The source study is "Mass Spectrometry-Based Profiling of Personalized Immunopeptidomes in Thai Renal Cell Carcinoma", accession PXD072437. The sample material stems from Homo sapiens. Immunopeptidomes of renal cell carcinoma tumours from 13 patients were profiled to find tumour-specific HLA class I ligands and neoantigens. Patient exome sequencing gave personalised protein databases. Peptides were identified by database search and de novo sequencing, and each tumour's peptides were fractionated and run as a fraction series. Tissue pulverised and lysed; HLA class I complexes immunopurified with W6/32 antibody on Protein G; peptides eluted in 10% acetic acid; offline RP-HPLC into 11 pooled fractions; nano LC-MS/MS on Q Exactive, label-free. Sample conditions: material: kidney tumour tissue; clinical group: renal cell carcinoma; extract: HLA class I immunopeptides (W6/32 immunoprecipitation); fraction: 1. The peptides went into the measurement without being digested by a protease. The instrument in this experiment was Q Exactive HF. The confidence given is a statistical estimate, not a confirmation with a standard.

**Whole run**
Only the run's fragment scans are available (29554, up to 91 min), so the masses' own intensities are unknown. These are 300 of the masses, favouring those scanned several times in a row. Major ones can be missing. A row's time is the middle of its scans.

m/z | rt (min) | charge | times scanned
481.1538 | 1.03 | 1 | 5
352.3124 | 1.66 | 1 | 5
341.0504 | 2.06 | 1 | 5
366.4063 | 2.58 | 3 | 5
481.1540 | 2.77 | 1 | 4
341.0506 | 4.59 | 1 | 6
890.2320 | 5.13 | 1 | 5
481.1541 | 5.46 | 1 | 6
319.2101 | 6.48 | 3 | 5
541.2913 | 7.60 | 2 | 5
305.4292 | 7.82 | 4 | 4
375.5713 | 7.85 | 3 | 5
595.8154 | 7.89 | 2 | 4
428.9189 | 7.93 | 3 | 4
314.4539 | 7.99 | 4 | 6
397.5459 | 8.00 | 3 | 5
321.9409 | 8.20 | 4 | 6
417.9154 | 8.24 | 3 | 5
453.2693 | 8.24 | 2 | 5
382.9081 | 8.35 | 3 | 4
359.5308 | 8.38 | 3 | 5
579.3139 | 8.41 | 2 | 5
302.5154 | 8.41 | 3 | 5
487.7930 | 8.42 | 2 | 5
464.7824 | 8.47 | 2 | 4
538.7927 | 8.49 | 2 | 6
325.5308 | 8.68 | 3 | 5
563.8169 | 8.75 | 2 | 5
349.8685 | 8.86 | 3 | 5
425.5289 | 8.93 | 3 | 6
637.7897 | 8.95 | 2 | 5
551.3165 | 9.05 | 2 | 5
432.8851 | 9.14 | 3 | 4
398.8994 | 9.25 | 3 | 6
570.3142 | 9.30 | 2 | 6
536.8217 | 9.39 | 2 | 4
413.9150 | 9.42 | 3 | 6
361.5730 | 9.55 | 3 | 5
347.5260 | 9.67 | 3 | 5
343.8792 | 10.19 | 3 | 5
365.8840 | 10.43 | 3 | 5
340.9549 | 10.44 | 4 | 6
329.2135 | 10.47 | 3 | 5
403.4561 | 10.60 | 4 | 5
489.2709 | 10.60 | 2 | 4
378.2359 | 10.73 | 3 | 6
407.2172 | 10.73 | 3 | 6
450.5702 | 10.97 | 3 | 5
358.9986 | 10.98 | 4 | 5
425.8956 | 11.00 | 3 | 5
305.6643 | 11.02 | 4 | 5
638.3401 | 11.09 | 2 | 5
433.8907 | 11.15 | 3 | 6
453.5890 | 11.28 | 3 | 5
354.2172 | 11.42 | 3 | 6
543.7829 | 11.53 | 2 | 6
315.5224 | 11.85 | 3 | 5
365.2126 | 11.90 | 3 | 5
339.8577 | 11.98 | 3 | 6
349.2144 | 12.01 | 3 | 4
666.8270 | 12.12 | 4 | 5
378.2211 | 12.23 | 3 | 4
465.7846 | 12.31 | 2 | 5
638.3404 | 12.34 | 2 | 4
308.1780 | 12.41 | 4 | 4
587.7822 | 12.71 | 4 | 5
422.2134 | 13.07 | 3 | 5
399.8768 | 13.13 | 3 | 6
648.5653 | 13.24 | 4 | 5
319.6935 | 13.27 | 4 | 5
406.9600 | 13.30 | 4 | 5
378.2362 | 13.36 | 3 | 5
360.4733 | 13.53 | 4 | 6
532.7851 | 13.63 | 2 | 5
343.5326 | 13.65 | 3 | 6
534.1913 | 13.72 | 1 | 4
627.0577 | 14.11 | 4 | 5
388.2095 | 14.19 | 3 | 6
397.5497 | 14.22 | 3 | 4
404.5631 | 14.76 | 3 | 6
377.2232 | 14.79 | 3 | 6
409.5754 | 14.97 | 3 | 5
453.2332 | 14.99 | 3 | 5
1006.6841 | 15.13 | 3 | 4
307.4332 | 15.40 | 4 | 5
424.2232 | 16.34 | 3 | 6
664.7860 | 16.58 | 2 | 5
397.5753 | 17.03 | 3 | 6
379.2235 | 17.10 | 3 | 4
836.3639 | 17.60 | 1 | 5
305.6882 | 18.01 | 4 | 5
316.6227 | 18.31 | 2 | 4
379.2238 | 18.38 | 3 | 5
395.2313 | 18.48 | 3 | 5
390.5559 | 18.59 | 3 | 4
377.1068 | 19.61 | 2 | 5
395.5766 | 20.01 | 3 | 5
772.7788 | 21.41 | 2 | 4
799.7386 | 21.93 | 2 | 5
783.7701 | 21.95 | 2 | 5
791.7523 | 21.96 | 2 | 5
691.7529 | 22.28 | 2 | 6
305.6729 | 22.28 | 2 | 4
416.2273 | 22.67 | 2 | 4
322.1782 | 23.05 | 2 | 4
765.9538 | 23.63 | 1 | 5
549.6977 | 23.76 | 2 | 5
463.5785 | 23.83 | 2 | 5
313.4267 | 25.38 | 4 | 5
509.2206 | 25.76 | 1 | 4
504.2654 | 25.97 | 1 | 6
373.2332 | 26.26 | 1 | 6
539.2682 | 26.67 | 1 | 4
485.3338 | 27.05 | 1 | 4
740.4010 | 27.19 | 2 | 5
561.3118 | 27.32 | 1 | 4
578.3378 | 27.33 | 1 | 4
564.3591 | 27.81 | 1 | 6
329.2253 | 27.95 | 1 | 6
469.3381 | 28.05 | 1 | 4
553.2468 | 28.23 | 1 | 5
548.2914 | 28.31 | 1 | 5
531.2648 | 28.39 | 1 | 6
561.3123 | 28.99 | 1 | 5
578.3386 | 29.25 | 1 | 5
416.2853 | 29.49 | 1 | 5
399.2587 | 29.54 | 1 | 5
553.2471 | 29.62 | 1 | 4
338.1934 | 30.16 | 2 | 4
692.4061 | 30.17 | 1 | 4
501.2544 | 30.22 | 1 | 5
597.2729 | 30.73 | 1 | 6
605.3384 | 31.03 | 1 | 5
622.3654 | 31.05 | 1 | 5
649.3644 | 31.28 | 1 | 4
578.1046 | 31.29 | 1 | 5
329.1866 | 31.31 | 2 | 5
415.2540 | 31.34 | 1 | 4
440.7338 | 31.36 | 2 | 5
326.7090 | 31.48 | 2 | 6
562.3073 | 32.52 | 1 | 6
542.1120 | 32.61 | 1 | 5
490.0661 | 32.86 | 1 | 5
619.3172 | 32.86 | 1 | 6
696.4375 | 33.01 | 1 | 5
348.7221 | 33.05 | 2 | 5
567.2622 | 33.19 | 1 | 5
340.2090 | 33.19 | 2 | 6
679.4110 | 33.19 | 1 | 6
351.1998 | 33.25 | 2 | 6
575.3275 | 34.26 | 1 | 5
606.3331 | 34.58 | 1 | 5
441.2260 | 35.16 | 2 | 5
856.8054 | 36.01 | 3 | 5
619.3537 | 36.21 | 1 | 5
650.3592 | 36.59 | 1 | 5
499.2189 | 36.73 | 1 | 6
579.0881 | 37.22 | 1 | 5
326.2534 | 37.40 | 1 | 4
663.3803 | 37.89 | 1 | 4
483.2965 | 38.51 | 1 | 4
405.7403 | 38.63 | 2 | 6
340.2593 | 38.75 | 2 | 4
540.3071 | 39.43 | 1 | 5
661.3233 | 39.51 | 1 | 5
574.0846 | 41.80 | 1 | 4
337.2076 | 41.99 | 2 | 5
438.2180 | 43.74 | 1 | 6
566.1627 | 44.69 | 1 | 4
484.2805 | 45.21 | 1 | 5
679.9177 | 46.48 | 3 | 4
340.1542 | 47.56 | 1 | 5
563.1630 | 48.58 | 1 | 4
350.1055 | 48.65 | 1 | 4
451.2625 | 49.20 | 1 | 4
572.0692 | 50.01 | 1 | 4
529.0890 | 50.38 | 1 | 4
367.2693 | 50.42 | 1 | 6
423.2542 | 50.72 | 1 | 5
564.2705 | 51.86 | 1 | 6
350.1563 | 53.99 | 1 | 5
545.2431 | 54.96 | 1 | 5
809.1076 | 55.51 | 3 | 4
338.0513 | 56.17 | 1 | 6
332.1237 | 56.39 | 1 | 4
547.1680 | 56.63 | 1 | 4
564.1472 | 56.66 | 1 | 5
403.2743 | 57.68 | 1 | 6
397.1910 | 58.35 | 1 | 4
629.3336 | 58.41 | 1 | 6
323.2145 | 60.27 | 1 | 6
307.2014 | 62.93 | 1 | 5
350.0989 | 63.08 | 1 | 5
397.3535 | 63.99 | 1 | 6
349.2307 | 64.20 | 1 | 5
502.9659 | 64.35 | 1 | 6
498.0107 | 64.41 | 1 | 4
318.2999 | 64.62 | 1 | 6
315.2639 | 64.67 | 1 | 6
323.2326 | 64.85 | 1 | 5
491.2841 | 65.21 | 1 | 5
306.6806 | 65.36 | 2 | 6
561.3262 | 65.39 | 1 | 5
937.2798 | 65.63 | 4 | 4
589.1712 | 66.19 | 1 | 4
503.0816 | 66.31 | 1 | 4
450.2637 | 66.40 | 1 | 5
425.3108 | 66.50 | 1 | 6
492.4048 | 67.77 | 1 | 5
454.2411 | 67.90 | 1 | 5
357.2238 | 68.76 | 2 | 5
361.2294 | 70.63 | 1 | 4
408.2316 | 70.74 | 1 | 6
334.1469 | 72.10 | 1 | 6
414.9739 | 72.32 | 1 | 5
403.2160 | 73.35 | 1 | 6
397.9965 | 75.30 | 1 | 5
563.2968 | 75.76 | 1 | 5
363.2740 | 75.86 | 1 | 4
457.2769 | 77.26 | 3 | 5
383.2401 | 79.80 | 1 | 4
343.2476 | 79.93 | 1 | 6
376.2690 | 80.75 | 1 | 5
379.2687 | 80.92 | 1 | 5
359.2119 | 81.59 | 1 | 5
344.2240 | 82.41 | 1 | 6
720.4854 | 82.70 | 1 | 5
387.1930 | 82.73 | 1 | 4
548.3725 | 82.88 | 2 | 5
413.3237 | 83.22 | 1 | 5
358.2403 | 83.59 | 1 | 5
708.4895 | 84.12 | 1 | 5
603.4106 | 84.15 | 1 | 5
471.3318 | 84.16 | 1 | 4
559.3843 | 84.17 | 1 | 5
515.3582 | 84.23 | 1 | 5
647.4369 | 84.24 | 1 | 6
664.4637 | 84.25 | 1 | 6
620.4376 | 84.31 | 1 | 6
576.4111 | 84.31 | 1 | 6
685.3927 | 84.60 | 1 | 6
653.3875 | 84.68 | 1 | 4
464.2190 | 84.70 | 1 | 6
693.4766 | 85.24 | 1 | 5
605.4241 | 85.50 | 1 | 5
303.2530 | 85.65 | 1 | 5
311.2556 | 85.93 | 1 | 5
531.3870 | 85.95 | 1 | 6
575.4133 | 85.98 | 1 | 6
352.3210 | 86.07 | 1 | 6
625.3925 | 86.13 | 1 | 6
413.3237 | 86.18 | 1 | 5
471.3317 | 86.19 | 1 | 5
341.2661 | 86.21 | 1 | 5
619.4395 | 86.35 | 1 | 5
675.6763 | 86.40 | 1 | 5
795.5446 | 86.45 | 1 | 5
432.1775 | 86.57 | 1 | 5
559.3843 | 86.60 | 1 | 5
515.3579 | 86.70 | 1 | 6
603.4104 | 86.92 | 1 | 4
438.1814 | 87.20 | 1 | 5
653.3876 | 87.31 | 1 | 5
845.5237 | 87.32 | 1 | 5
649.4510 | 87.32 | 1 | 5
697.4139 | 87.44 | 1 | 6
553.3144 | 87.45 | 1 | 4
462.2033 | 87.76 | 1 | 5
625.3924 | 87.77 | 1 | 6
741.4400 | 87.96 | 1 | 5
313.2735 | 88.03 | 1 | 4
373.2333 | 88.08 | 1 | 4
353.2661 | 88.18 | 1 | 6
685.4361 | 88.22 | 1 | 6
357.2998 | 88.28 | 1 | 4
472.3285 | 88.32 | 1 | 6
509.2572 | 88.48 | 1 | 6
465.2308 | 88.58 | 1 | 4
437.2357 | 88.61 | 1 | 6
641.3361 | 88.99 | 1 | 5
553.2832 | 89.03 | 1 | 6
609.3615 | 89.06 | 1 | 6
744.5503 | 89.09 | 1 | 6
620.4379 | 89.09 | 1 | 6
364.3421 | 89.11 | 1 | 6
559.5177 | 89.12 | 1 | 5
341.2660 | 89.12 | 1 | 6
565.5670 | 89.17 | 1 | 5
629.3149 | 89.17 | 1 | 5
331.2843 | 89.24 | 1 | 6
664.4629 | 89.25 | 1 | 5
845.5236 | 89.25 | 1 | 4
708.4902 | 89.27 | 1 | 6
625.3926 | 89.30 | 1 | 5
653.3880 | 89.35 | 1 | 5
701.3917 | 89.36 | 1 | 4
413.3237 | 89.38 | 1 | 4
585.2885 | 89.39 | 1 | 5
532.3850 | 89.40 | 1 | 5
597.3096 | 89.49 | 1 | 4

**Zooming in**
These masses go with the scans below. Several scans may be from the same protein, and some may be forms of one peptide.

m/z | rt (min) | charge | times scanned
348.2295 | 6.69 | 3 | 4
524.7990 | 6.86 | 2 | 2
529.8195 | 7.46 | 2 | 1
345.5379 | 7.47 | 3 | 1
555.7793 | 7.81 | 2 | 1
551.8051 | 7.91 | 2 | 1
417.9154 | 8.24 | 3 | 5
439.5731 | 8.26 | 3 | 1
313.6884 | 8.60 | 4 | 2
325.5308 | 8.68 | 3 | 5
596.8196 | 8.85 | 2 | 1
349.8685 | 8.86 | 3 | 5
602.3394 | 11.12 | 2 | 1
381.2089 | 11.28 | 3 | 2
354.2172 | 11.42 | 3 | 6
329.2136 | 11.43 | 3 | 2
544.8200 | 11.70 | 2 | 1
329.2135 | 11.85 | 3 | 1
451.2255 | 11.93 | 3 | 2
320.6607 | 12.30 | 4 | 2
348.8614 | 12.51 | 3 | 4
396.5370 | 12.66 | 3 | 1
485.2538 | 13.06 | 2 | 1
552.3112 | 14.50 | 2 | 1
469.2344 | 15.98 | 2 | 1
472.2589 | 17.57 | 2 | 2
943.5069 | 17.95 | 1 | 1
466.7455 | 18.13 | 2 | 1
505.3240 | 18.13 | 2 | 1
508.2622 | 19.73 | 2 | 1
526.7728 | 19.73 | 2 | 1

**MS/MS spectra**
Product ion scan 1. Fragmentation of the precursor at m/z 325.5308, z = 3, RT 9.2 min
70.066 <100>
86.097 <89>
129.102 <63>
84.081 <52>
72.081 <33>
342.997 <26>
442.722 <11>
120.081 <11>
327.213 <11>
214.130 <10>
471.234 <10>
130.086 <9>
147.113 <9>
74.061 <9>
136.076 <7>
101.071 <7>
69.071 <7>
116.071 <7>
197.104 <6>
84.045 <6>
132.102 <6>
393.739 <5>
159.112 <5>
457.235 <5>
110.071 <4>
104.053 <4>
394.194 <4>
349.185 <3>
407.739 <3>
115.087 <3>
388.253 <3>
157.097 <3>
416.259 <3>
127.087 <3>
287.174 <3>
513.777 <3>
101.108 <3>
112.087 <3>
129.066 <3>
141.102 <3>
Interpretation: GRLPYKAGL
Confidence in the match: high
From: Arf-GAP with Rho-GAP domain, ANK repeat and PH domain-containing protein 1 (ARAP1, Q96P48)
Interpreted peaks: imm(P) 70.066, imm(L/I) 86.097, imm(K-NH3) 84.081, b3 327.213, b2 214.130, imm(Y) 136.076, internal AG-CO 101.071, b2-NH3 197.104, y1 132.102, b7(2+) 393.739, y4 388.253, imm(K) 101.108, imm(R-NH3) 112.087, internal AG 129.066

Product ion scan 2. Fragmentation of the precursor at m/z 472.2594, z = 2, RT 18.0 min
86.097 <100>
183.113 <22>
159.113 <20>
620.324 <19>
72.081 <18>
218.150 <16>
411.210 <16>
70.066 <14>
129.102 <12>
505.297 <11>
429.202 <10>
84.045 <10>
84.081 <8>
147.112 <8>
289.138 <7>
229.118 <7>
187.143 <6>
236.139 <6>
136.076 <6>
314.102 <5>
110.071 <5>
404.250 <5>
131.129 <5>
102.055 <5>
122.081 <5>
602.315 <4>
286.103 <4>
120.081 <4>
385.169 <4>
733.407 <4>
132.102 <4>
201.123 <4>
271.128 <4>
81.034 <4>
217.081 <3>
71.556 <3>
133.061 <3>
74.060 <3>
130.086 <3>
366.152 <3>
Interpretation: [-17.0265]-QVLDTSVAK
Confidence in the match: very high
From: Retroelement silencing factor 1 (RESF1, Q9HCM1)
Interpreted peaks: imm(L/I) 86.097, a2 183.113, y6 620.324, imm(V) 72.081, y2 218.150, y1-H2O 129.102, y5 505.297, a1 84.045, imm(K-NH3) 84.081, y1 147.112, internal LD 229.118, y4 404.250, y6-H2O 602.315, y7 733.407, y2-NH3 201.123, internal DT 217.081, imm(T) 74.060, y1-NH3 130.086

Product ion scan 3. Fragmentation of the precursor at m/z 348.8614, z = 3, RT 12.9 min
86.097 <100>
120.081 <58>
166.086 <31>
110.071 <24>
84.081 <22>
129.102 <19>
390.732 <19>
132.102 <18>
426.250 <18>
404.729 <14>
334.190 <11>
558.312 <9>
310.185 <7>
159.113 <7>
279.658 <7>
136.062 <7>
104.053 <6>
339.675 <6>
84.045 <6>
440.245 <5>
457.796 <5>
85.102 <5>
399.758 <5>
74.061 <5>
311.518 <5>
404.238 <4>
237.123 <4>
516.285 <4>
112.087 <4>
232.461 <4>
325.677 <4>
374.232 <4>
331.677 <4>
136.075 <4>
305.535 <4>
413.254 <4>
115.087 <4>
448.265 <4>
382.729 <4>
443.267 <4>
Interpretation: SRTGRHLAF
Confidence in the match: high
From: WD repeat-containing protein 46 (WDR46, O15213)
Interpreted peaks: imm(L/I) 86.097, imm(F) 120.081, y1 166.086, imm(H) 110.071, b7(2+) 404.729, b5 558.312, b5(2+) 279.658, b6-NH3(2+) 339.675, b8(2+) 440.245, imm(T) 74.061, y2 237.123, imm(R-NH3) 112.087

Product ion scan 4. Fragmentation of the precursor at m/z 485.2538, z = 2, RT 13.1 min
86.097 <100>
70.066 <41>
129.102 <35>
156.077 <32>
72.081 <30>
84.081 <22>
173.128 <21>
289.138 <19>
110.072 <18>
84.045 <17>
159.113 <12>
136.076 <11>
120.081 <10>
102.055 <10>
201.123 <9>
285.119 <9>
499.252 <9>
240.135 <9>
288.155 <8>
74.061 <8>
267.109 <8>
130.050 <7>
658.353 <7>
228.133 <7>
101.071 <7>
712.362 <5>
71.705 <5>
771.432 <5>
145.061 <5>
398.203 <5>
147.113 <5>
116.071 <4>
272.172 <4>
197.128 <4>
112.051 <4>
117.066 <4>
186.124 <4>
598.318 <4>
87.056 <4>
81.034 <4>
Interpretation: GSLNVTLEH
Confidence in the match: very high
From: DNA (cytosine-5)-methyltransferase 3A (DNMT3A, Q9Y6K1)
Interpreted peaks: imm(L/I) 86.097, y1 156.077, imm(V) 72.081, internal SL-CO 173.128, imm(H) 110.072, imm(E-H2O) 84.045, imm(E) 102.055, internal SL 201.123, y2 285.119, y4 499.252, b3-H2O 240.135, imm(T) 74.061, y2-H2O 267.109, internal LN 228.133, y6 712.362, b2 145.061, y3 398.203, a2 117.066, y5 598.318, imm(N) 87.056

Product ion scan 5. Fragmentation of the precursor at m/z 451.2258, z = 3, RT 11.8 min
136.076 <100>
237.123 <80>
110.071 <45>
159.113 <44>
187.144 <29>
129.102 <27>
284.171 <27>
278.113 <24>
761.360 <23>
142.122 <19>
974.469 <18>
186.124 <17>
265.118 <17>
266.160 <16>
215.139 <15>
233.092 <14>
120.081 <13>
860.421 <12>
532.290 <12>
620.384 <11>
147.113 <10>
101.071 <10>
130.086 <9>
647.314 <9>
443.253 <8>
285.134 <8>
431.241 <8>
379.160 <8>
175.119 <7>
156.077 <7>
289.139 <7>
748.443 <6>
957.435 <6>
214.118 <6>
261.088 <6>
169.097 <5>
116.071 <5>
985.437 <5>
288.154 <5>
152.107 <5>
Interpretation: ITYNVNDTFHK
Confidence in the match: very high
From: Fibronectin (FN1, P02751)
Interpreted peaks: imm(Y) 136.076, internal TY-CO 237.123, imm(H) 110.071, a2 187.144, y1-H2O 129.102, y2 284.171, internal YN 278.113, y6 761.360, y8 974.469, internal NV-CO 186.124, internal TY 265.118, y2-H2O 266.160, b2 215.139, imm(F) 120.081, y7 860.421, y4 532.290, y1 147.113, y1-NH3 130.086, y5 647.314, internal FH 285.134, y3 431.241, internal TYN 379.160, y8-NH3 957.435, internal NV 214.118

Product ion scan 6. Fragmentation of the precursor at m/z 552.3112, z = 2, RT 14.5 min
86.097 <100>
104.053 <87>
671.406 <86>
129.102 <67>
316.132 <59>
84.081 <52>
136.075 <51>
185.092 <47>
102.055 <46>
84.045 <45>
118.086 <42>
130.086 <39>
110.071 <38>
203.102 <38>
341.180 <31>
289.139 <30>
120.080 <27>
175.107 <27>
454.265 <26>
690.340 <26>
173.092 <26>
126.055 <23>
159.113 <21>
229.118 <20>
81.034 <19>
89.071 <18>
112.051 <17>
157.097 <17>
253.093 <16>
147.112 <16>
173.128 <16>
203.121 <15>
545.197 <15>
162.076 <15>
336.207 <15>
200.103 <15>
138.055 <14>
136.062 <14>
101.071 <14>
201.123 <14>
Interpretation: TTMVPTAALAK
Confidence in the match: high
From: GPI-anchor transamidase component GPAA1 (GPAA1, O43292)
Interpreted peaks: imm(L/I) 86.097, imm(M) 104.053, y7 671.406, y1-H2O 129.102, b3-H2O 316.132, imm(K-NH3) 84.081, b2-H2O 185.092, y1-NH3 130.086, b2 203.102, internal PTAA 341.180, a2 175.107, internal PTAAL 454.265, internal TA 173.092, y1 147.112, y7(2+) 336.207, y2-NH3 201.123

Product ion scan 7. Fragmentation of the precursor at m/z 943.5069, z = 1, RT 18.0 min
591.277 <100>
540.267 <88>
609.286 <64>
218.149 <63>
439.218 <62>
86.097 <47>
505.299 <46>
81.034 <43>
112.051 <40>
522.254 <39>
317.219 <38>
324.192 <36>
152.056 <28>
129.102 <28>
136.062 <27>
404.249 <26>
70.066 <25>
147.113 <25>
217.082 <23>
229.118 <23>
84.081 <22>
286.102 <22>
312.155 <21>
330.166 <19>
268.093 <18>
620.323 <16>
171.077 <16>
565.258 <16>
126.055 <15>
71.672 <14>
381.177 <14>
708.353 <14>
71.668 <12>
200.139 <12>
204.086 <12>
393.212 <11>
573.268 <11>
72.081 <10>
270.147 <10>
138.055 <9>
Same neutral mass as scan 2, at another charge and at about the same time. The peaks in common include scan 2's y1, y2, y4, y5 and y6.
Interpretation: [-17.0265]-QVLDTSVAK
Confidence in the match: very high
From: Retroelement silencing factor 1 (RESF1, Q9HCM1)
Interpreted peaks: b5 540.267, b6-H2O 609.286, y2 218.149, b4 439.218, imm(L/I) 86.097, y5 505.299, b5-H2O 522.254, y3 317.219, b3 324.192, y1-H2O 129.102, y4 404.249, y1 147.113, internal DT 217.082, internal LD 229.118, imm(K-NH3) 84.081, internal LDT-H2O 312.155, internal LDT 330.166, y6 620.323, b7-H2O 708.353, y2-H2O 200.139, imm(V) 72.081

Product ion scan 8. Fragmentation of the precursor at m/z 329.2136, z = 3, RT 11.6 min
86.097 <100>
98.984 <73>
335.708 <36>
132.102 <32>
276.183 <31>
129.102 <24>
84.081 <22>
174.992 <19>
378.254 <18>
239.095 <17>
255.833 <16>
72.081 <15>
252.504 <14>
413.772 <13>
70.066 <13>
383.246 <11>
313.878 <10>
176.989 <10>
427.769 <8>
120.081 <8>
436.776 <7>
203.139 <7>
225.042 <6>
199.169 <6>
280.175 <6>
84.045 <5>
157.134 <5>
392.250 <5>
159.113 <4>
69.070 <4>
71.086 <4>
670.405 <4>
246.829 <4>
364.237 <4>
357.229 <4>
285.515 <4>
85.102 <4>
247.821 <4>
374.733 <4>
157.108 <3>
Interpretation: RRSAAKIAL
Confidence in the match: high
From: LIX1-like protein (LIX1L, Q8IVB5)
Interpreted peaks: imm(L/I) 86.097, b6(2+) 335.708, y1 132.102, imm(K-NH3) 84.081, b7-H2O(2+) 383.246, b8(2+) 427.769, y2 203.139, b7(2+) 392.250, b6 670.405, b2(2+) 157.108

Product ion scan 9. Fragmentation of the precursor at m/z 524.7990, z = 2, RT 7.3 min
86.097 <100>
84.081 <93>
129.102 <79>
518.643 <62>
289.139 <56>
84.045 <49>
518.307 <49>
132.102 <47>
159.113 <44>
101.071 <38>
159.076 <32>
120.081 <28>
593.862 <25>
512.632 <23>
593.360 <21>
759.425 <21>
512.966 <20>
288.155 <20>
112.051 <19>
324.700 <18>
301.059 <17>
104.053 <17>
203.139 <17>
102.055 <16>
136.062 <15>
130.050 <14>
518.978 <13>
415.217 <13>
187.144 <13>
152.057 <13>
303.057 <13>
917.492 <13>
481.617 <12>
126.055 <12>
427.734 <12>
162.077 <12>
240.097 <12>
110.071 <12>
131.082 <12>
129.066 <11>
Interpretation: KRFQAQSAL
Confidence in the match: high
From: Zinc finger and BTB domain-containing protein 16 (ZBTB16, Q05516)
Interpreted peaks: imm(L/I) 86.097, imm(K-NH3) 84.081, imm(Q-NH3) 84.045, y1 132.102, imm(Q) 101.071, imm(F) 120.081, b6 759.425, y2 203.139, b7-NH3(2+) 415.217, b8 917.492

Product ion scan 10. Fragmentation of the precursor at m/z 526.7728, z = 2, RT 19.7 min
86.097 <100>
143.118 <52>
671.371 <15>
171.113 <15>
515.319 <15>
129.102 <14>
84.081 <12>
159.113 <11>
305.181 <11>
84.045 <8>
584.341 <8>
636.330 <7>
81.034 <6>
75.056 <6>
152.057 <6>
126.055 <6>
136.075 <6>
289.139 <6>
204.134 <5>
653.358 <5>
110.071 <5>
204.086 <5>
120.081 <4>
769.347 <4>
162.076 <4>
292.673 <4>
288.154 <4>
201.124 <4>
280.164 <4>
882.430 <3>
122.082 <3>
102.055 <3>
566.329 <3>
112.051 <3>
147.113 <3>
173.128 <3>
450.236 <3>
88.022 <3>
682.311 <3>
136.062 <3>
Interpretation: no peptide assigned

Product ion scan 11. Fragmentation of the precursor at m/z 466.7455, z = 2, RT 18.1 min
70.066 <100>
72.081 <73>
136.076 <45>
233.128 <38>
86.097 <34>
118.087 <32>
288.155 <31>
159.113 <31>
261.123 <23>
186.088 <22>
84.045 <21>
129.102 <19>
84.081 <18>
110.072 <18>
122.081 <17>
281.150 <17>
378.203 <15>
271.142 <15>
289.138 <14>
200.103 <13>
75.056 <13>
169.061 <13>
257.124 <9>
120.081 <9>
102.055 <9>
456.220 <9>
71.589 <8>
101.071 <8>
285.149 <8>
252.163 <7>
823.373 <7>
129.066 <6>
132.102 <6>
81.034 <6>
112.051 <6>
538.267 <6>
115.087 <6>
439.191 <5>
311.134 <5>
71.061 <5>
Interpretation: GQAQAVPYV
Confidence in the match: very high
From: L-fucose dehydrogenase (HSD17B14, Q9BPX1)
Interpreted peaks: imm(P) 70.066, imm(V) 72.081, imm(Y) 136.076, internal PY-CO 233.128, y1 118.087, internal PY 261.123, b2 186.088, imm(Q-NH3) 84.045, y2 281.150, y3 378.203, internal AQA 271.142, internal QA 200.103, b2-NH3 169.061, b3 257.124, b5 456.220, imm(Q) 101.071, b6-NH3 538.267, b5-NH3 439.191

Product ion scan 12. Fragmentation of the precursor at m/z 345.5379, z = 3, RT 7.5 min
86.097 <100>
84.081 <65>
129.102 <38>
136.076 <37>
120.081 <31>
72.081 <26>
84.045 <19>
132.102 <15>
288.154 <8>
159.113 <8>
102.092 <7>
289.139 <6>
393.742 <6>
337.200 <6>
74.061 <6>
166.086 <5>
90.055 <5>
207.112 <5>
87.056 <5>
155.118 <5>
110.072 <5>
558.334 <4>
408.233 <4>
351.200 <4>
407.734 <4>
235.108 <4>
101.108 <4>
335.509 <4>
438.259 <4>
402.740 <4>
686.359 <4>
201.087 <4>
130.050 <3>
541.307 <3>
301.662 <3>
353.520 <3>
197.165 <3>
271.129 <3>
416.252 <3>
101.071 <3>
Interpretation: KLNNAKYAI
Confidence in the match: high
From: Plastin-1 (PLS1, Q14651) (or a close relative)
Interpreted peaks: imm(L/I) 86.097, imm(K-NH3) 84.081, imm(Y) 136.076, y1 132.102, imm(N) 87.056, b7-H2O(2+) 407.734, a1 101.108, b5 541.307

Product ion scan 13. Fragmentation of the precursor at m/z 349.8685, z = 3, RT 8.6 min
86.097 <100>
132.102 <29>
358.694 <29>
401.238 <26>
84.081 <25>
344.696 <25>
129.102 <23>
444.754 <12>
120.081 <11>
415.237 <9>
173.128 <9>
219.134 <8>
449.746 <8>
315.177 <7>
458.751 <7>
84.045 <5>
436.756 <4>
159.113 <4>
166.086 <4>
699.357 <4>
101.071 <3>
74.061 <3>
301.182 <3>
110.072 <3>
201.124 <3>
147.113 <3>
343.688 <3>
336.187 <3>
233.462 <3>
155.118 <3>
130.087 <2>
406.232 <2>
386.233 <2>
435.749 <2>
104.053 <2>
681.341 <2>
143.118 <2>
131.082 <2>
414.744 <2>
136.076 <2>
Interpretation: RRSTQSLSL
Confidence in the match: very high
From: Uncharacterized protein C11orf96 (C11orf96, Q7Z7L8)
Interpreted peaks: imm(L/I) 86.097, y1 132.102, b6(2+) 358.694, y4-H2O 401.238, b7(2+) 415.237, y2 219.134, b8-H2O(2+) 449.746, b5(2+) 315.177, b8(2+) 458.751, imm(Q-NH3) 84.045, b6-NH3 699.357, imm(Q) 101.071, imm(T) 74.061, y2-H2O 201.124, b7-H2O(2+) 406.232

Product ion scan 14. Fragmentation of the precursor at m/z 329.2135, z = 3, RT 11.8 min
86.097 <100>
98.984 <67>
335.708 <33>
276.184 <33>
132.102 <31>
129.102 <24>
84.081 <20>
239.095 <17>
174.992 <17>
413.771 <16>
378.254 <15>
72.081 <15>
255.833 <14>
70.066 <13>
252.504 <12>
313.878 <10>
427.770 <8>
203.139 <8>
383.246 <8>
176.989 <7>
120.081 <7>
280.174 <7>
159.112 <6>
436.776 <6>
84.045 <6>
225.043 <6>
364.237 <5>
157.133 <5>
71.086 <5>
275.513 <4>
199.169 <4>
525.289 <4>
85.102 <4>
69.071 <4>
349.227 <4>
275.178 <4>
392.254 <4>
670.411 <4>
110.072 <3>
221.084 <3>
Same precursor as scan 8 and at about the same time. Shared peaks include that scan's b6, b6(2+), b7(2+), b8(2+), y1 and y2.
Interpretation: RRSAAKIAL
Confidence in the match: high
From: LIX1-like protein (LIX1L, Q8IVB5)
Interpreted peaks: imm(L/I) 86.097, b6(2+) 335.708, y1 132.102, imm(K-NH3) 84.081, b8(2+) 427.770, y2 203.139, b7-H2O(2+) 383.246, b5-NH3 525.289, b7(2+) 392.254, b6 670.411

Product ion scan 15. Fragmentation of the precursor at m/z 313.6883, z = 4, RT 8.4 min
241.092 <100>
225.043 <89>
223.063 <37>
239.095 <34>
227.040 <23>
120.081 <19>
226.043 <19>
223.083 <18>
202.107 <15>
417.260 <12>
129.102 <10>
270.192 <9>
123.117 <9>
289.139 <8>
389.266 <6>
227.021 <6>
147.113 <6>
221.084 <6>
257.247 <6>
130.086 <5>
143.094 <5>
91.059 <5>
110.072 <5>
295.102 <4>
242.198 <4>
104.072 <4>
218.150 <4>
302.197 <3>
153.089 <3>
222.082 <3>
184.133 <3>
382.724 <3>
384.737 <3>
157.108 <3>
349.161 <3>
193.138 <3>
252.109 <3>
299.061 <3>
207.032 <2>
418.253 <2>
Interpretation: RIFAPNHVVAK
Confidence in the match: high
From: Large ribosomal subunit protein eL20 (RPL18A, Q02543)
Interpreted peaks: imm(F) 120.081, b3 417.260, y1-H2O 129.102, b2 270.192, a3 389.266, y1 147.113, y1-NH3 130.086, imm(H) 110.072, a2 242.198, y2 218.150, y7(2+) 382.724

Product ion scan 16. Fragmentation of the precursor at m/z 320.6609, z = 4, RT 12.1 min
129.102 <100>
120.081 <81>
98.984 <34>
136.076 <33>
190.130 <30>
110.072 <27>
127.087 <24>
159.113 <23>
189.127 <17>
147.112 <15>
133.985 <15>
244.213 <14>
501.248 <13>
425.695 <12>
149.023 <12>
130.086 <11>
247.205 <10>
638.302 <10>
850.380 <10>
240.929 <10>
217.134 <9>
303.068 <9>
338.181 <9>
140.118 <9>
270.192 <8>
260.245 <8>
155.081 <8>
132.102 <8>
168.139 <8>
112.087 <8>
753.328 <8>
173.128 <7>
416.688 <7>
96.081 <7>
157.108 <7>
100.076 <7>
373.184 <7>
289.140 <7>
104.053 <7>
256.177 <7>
Interpretation: GPFKPDHYRY
Confidence in the match: high
From: Adenosylhomocysteinase (AHCY, P23526)
Interpreted peaks: imm(F) 120.081, imm(Y) 136.076, imm(H) 110.072, a2 127.087, y3 501.248, y6(2+) 425.695, y4 638.302, y6 850.380, y2 338.181, b2 155.081, imm(R-NH3) 112.087, y5 753.328, y6-H2O(2+) 416.688

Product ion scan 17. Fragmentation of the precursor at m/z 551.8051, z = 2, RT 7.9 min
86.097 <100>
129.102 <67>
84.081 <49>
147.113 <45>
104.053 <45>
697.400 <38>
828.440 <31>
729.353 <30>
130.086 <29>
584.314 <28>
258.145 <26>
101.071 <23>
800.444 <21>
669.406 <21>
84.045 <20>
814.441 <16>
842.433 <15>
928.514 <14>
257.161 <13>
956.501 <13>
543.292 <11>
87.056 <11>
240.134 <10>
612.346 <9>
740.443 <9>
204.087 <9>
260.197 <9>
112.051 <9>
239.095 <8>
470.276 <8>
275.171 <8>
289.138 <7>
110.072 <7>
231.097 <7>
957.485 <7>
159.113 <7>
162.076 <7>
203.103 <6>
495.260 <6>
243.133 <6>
Interpretation: RAIENLMQK
Confidence in the match: very high
From: Zinc-regulated GTPase metalloprotein activator 1E (ZNG1E, Q5RIA9) (or a close relative)
Interpreted peaks: imm(L/I) 86.097, y1-H2O 129.102, imm(K-NH3) 84.081, y1 147.113, imm(M) 104.053, b6 697.400, b7 828.440, y1-NH3 130.086, b5 584.314, y2-NH3 258.145, imm(Q) 101.071, a7 800.444, a6 669.406, imm(E-H2O) 84.045, y2-H2O 257.161, b8 956.501, prec-NH3(2+) 543.292, imm(N) 87.056, b4 470.276, y2 275.171, internal IE 243.133

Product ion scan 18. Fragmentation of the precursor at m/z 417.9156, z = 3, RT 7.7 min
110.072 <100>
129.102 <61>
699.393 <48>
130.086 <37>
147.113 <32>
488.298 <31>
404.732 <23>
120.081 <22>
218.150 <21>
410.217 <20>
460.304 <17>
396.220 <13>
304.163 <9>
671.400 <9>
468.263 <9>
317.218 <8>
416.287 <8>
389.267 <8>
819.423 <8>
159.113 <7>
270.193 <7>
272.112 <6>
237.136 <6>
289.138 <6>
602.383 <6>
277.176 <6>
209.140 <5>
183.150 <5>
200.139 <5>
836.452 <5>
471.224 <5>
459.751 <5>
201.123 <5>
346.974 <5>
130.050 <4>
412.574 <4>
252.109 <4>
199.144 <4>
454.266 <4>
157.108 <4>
Same neutral mass as scan 15, at another charge. The peaks in common include that scan's b2, y1 and y2.
Interpretation: RIFAPNHVVAK
Confidence in the match: very high
From: Large ribosomal subunit protein eL20 (RPL18A, Q02543)
Interpreted peaks: imm(H) 110.072, y1-H2O 129.102, b6 699.393, y1-NH3 130.086, y1 147.113, b4 488.298, imm(F) 120.081, y2 218.150, b7-NH3(2+) 410.217, a4 460.304, a6 671.400, b8(2+) 468.263, y3 317.218, y4 416.287, a3 389.267, b7-NH3 819.423, y3(2+) 159.113, b2 270.193, internal HV 237.136, y5(2+) 277.176, internal HV-CO 209.140, y2-H2O 200.139, b7 836.452, b8-NH3(2+) 459.751, y2-NH3 201.123, internal NH 252.109, internal VV 199.144

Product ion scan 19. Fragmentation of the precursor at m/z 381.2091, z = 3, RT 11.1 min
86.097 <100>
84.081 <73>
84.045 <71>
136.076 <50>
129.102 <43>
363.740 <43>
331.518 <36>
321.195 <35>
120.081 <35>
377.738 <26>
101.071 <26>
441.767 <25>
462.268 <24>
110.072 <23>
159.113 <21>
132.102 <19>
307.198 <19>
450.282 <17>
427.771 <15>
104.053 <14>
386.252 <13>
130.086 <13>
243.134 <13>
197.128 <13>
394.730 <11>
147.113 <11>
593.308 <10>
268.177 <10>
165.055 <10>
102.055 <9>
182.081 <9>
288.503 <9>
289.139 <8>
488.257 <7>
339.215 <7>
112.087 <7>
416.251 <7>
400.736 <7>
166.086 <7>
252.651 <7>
Interpretation: KRYTMSRSL
Confidence in the match: high
From: Band 4.1-like protein 1 (EPB41L1, Q9H4G0) (or a close relative)
Interpreted peaks: imm(L/I) 86.097, imm(K-NH3) 84.081, imm(Y) 136.076, y4 462.268, y1 132.102, imm(M) 104.053, y5 593.308, b2-NH3 268.177, imm(R-NH3) 112.087

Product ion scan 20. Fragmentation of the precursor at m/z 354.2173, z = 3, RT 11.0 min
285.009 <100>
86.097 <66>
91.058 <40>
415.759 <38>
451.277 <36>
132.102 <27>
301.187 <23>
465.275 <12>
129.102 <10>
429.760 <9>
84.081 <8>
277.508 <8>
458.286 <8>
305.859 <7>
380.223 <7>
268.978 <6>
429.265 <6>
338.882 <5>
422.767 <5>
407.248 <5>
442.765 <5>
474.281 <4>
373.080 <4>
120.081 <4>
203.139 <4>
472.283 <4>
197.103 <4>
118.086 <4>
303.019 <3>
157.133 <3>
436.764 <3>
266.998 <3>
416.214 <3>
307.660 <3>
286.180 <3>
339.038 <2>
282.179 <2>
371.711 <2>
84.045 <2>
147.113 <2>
Interpretation: GRFGRKGVAI
Confidence in the match: high
From: Eukaryotic initiation factor 4A-I (EIF4A1, P60842) (or a close relative)
Interpreted peaks: imm(L/I) 86.097, y1 132.102, b9(2+) 465.275, b8(2+) 429.760, imm(K-NH3) 84.081, b7(2+) 380.223, imm(F) 120.081, y2 203.139, b2-NH3 197.103, b7-NH3(2+) 371.711

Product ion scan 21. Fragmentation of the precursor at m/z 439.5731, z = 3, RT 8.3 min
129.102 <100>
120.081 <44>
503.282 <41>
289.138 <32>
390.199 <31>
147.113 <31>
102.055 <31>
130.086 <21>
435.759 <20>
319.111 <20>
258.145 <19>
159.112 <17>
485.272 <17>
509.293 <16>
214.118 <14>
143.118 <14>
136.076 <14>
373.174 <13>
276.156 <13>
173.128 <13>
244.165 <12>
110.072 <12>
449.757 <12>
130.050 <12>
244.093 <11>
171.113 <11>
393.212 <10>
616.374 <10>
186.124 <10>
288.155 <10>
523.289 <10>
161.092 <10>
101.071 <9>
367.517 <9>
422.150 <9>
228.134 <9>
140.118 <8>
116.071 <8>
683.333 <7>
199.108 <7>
Interpretation: KIQDESLINEK
Confidence in the match: very high
From: Serine/threonine-protein phosphatase 6 regulatory ankyrin repeat subunit B (ANKRD44, Q8N8A2)
Interpreted peaks: y1-H2O 129.102, y4 503.282, y3 390.199, y1 147.113, imm(E) 102.055, y1-NH3 130.086, y2-H2O 258.145, b4 485.272, y3-NH3 373.174, y2 276.156, imm(Q) 101.071, b6-H2O 683.333

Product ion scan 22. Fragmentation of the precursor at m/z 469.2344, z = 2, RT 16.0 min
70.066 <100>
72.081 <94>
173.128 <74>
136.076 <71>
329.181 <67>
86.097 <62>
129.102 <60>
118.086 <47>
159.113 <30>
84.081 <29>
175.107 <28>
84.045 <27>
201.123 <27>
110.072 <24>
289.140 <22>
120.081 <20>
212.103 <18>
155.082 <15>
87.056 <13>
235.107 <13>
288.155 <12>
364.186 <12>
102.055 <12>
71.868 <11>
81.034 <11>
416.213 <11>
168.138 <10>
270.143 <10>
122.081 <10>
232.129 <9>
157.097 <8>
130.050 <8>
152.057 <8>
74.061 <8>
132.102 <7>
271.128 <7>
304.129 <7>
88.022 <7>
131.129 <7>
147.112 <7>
Interpretation: SLYASSPGGV
Confidence in the match: very high
From: Vimentin (VIM, P08670)
Interpreted peaks: imm(P) 70.066, imm(V) 72.081, a2 173.128, imm(Y) 136.076, y4 329.181, imm(L/I) 86.097, y1 118.086, y2 175.107, b2 201.123, internal PGG 212.103, internal PG 155.082, internal YA 235.107, b3 364.186, y5 416.213, y3 232.129, y2-H2O 157.097

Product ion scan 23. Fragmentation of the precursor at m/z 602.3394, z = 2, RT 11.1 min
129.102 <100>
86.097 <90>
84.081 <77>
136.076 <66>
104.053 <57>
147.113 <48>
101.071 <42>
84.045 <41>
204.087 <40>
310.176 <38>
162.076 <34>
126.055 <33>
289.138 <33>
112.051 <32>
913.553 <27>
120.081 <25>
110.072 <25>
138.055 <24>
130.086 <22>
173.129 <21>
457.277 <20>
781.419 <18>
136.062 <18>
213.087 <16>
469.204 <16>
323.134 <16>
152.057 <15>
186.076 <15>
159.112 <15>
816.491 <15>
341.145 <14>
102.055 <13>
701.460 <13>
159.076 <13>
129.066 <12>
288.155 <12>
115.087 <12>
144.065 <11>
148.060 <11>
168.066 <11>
Interpretation: [-17.0265]-QTQQAKLIYK
Confidence in the match: very high
From: Zinc finger protein 687 (ZNF687, Q8N1G0)
Interpreted peaks: y1-H2O 129.102, imm(L/I) 86.097, imm(K-NH3) 84.081, imm(Y) 136.076, y1 147.113, imm(Q) 101.071, a1 84.045, y2 310.176, y1-NH3 130.086, b7 781.419, b2 213.087, b4 469.204, b3-H2O 323.134, b3 341.145

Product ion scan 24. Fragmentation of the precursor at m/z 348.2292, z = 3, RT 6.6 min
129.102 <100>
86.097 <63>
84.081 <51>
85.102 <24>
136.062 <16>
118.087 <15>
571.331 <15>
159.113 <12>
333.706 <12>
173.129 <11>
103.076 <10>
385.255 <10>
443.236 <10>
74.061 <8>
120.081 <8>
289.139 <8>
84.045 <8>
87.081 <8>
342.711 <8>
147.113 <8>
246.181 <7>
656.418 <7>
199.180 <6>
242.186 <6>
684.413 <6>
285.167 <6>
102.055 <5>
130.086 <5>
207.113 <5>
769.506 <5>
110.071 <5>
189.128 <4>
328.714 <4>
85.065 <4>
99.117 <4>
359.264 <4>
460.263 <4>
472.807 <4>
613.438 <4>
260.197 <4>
Interpretation: RQTGKILKV
Confidence in the match: very high
From: Arginine--tRNA ligase, cytoplasmic (RARS1, P54136)
Interpreted peaks: imm(L/I) 86.097, imm(K-NH3) 84.081, y1 118.087, b5 571.331, b6-H2O(2+) 333.706, b4 443.236, imm(T) 74.061, imm(Q-NH3) 84.045, b6(2+) 342.711, y2 246.181, a6 656.418, b6 684.413, b2 285.167, y3 359.264

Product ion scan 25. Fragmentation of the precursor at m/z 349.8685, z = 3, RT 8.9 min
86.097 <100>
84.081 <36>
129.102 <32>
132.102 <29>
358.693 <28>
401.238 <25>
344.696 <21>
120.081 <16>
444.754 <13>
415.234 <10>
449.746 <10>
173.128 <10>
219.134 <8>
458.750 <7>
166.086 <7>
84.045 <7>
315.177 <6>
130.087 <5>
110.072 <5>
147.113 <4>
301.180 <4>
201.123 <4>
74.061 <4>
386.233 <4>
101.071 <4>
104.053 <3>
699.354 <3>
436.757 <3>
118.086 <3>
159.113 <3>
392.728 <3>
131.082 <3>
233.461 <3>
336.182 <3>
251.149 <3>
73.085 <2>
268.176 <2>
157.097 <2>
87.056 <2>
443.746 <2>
The same precursor as scan 13 and at about the same time. Recurring here: scan 13's b5(2+), b6(2+), b7(2+), b8(2+), y1 and y2.
Interpretation: RRSTQSLSL
Confidence in the match: very high
From: Uncharacterized protein C11orf96 (C11orf96, Q7Z7L8)
Interpreted peaks: imm(L/I) 86.097, y1 132.102, b6(2+) 358.693, y4-H2O 401.238, b7(2+) 415.234, b8-H2O(2+) 449.746, y2 219.134, b8(2+) 458.750, imm(Q-NH3) 84.045, b5(2+) 315.177, y2-H2O 201.123, imm(T) 74.061, imm(Q) 101.071, b6-NH3 699.354, b4(2+) 251.149

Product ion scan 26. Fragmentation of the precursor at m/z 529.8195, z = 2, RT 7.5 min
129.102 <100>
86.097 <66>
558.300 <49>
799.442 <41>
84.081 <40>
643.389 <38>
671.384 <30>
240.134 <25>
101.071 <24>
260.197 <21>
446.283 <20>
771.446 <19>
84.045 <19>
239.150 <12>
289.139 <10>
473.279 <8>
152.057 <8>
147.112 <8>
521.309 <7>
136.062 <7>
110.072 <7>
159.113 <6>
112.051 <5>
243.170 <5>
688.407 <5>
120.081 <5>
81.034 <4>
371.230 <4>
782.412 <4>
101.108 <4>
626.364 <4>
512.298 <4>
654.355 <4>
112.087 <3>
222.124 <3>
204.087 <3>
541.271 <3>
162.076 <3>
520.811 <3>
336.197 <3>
Interpretation: RISSNIQKI
Confidence in the match: high
From: Syntaxin-7 (STX7, O15400)
Interpreted peaks: imm(L/I) 86.097, b5 558.300, b7 799.442, imm(K-NH3) 84.081, a6 643.389, b6 671.384, imm(Q) 101.071, y2 260.197, a7 771.446, imm(Q-NH3) 84.045, prec-NH3(2+) 521.309, y2-NH3 243.170, y3-NH3 371.230, b7-NH3 782.412, imm(K) 101.108, b6-NH3 654.355, imm(R-NH3) 112.087, b5-NH3 541.271, prec-H2O(2+) 520.811, b6(2+) 336.197

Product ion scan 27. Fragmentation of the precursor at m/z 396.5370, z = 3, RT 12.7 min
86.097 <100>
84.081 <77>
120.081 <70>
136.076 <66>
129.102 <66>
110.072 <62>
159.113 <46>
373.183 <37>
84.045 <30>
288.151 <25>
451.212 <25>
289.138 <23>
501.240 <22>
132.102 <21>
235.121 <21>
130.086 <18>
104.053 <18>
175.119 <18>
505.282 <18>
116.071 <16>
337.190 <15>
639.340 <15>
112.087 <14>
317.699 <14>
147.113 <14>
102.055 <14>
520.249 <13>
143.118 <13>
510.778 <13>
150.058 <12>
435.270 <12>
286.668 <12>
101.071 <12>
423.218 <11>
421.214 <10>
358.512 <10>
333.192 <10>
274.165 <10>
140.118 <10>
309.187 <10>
Interpretation: RTDFTPHWK
Confidence in the match: very high
From: Transcriptional repressor p66-beta (GATAD2B, Q8WXI9)
Interpreted peaks: imm(K-NH3) 84.081, imm(F) 120.081, y1-H2O 129.102, imm(H) 110.072, b3 373.183, y1-NH3 130.086, imm(R-NH3) 112.087, y1 147.113, b4 520.249, y2 333.192

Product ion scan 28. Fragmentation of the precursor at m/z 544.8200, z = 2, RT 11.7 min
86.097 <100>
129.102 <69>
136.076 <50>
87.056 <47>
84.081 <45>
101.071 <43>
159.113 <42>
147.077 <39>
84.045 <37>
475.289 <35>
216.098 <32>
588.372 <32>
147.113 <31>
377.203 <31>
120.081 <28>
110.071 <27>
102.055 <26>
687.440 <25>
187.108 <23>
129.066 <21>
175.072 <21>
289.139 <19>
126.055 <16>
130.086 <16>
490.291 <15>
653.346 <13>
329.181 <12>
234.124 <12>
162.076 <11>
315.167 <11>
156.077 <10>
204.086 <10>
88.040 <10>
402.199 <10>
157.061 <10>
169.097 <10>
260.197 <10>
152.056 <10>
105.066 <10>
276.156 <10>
Interpretation: VSSQVISQLK
Confidence in the match: very high
From: Phosphatidylinositol 4,5-bisphosphate 3-kinase catalytic subunit gamma isoform (PIK3CG, P48736)
Interpreted peaks: imm(L/I) 86.097, y1-H2O 129.102, imm(K-NH3) 84.081, imm(Q) 101.071, a2 159.113, imm(Q-NH3) 84.045, y4 475.289, y5 588.372, y1 147.113, y6 687.440, b2 187.108, y1-NH3 130.086, internal ISQ 329.181, internal SQV 315.167, b4 402.199, b2-H2O 169.097, y2 260.197

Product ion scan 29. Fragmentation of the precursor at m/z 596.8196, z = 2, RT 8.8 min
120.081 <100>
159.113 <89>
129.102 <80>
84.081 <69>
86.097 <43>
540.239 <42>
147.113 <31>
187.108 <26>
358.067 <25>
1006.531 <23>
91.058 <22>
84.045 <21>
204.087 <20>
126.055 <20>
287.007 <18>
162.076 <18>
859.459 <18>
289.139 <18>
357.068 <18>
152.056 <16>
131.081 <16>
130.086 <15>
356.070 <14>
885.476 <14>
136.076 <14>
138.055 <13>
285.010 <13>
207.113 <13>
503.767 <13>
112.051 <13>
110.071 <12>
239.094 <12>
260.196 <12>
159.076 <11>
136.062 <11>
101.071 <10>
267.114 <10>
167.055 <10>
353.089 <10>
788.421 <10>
Interpretation: SVFAEERNLK
Confidence in the match: very high
From: Zinc finger protein 638 (ZNF638, Q14966)
Interpreted peaks: imm(F) 120.081, a2 159.113, y1-H2O 129.102, imm(K-NH3) 84.081, imm(L/I) 86.097, y1 147.113, b2 187.108, y8 1006.531, imm(E-H2O) 84.045, y7 859.459, y1-NH3 130.086, y8(2+) 503.767, y2 260.196, y6 788.421

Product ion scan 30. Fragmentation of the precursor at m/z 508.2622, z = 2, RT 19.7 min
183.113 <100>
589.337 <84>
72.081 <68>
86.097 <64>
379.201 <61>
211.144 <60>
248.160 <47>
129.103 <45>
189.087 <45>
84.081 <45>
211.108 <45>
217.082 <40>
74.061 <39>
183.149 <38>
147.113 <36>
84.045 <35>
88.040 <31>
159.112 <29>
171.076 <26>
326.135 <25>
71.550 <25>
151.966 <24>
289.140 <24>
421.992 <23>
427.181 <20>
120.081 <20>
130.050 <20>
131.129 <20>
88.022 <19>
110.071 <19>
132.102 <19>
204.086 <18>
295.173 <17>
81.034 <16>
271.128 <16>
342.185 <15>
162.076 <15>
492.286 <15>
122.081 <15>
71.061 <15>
Interpretation: [-17.0265]-QVDTPIMTK
Confidence in the match: very high
From: Ewing's tumor-associated antigen 1 (ETAA1, Q9NY74)
Interpreted peaks: a2 183.113, y5 589.337, imm(V) 72.081, imm(L/I) 86.097, y3 379.201, internal PI 211.144, y2 248.160, y1-H2O 129.103, internal DT-CO 189.087, imm(K-NH3) 84.081, b2 211.108, internal DT 217.082, imm(T) 74.061, internal PI-CO 183.149, y1 147.113, a1 84.045, imm(D) 88.040, b3 326.135, b4 427.181, y5(2+) 295.173, internal PIM 342.185, y4 492.286

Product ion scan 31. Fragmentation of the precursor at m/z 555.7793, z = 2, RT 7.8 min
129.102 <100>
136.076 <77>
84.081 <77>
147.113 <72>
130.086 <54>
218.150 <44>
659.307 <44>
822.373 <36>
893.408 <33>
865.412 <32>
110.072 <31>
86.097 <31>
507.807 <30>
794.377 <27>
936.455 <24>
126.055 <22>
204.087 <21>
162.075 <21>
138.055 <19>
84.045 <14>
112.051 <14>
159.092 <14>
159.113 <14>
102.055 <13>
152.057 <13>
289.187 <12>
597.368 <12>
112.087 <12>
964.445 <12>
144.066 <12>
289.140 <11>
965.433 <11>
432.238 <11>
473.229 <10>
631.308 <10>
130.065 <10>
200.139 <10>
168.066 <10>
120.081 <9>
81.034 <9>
Interpretation: RQMGWYAAK
Confidence in the match: very high
From: Pyridine nucleotide-disulfide oxidoreductase domain-containing protein 1 (PYROXD1, Q8WU10)
Interpreted peaks: y1-H2O 129.102, imm(Y) 136.076, imm(K-NH3) 84.081, y1 147.113, y1-NH3 130.086, y2 218.150, b5 659.307, b6 822.373, b7 893.408, a7 865.412, a6 794.377, a8 936.455, imm(Q-NH3) 84.045, imm(W) 159.092, y3 289.187, imm(R-NH3) 112.087, b8 964.445, b4 473.229, y2-H2O 200.139

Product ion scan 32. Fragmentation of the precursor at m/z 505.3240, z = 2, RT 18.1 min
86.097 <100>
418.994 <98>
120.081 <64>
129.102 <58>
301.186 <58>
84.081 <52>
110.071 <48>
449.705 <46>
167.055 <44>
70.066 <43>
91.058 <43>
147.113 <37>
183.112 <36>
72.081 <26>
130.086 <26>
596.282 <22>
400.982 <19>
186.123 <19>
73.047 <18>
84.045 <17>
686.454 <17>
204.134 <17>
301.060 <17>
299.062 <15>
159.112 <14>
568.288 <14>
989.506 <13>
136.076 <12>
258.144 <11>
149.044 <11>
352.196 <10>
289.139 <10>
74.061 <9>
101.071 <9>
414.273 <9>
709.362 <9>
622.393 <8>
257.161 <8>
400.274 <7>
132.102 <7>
Interpretation: [-17.0265]-QVIGKLIQK
Confidence in the match: very high
From: Baculoviral IAP repeat-containing protein 1 (NAIP, Q13075)
Interpreted peaks: imm(L/I) 86.097, y1-H2O 129.102, imm(K-NH3) 84.081, y1 147.113, a2 183.112, imm(V) 72.081, y1-NH3 130.086, a1 84.045, y6 686.454, y2-NH3 258.144, imm(Q) 101.071, b6 622.393, y2-H2O 257.161, y7(2+) 400.274

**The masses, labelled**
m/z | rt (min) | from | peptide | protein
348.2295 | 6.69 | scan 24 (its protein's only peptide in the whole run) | RQTGKILKV | RARS1 (rests on one peptide)
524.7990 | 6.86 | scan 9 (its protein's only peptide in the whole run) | KRFQAQSAL | ZBTB16 (rests on one peptide)
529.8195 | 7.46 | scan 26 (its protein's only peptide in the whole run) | RISSNIQKI | STX7 (rests on one peptide)
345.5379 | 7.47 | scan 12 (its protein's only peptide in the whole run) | KLNNAKYAI | PLS1 (or a close relative) (rests on one peptide)
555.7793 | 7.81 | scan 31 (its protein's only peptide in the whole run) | RQMGWYAAK | PYROXD1 (rests on one peptide)
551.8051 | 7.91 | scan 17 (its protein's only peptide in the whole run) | RAIENLMQK | ZNG1E (or a close relative) (rests on one peptide)
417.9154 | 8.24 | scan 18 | RIFAPNHVVAK | RPL18A
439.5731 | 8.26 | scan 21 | KIQDESLINEK | ANKRD44
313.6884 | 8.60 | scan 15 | RIFAPNHVVAK | RPL18A
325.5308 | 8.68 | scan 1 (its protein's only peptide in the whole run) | GRLPYKAGL | ARAP1 (rests on one peptide)
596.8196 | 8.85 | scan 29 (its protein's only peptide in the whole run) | SVFAEERNLK | ZNF638 (rests on one peptide)
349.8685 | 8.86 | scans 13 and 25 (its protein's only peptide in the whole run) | RRSTQSLSL | C11orf96 (rests on one peptide)
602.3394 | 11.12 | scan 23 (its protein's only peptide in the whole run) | [-17.0265]-QTQQAKLIYK | ZNF687 (rests on one peptide)
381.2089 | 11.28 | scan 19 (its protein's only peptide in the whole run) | KRYTMSRSL | EPB41L1 (or a close relative) (rests on one peptide)
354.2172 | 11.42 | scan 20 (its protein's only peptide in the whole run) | GRFGRKGVAI | EIF4A1 (or a close relative) (rests on one peptide)
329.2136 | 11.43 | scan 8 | RRSAAKIAL | LIX1L
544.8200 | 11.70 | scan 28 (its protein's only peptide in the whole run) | VSSQVISQLK | PIK3CG (rests on one peptide)
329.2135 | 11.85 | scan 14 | RRSAAKIAL | LIX1L
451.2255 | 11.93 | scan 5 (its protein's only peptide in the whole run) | ITYNVNDTFHK | FN1 (rests on one peptide)
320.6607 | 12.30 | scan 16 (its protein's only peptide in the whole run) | GPFKPDHYRY | AHCY (rests on one peptide)
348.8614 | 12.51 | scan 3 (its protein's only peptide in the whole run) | SRTGRHLAF | WDR46 (rests on one peptide)
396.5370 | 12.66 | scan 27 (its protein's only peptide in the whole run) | RTDFTPHWK | GATAD2B (rests on one peptide)
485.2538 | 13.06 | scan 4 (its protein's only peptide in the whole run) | GSLNVTLEH | DNMT3A (rests on one peptide)
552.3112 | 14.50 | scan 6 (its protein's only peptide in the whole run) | TTMVPTAALAK | GPAA1 (rests on one peptide)
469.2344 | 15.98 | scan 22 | SLYASSPGGV | VIM
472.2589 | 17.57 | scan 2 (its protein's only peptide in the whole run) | [-17.0265]-QVLDTSVAK | RESF1 (rests on one peptide)
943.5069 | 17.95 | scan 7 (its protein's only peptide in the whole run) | [-17.0265]-QVLDTSVAK | RESF1 (rests on one peptide)
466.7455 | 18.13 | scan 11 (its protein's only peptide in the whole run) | GQAQAVPYV | HSD17B14 (rests on one peptide)
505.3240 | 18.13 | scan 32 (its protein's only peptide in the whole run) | [-17.0265]-QVIGKLIQK | NAIP (rests on one peptide)
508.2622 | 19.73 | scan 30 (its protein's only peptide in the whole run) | [-17.0265]-QVDTPIMTK | ETAA1 (rests on one peptide)
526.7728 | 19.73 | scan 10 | no label | -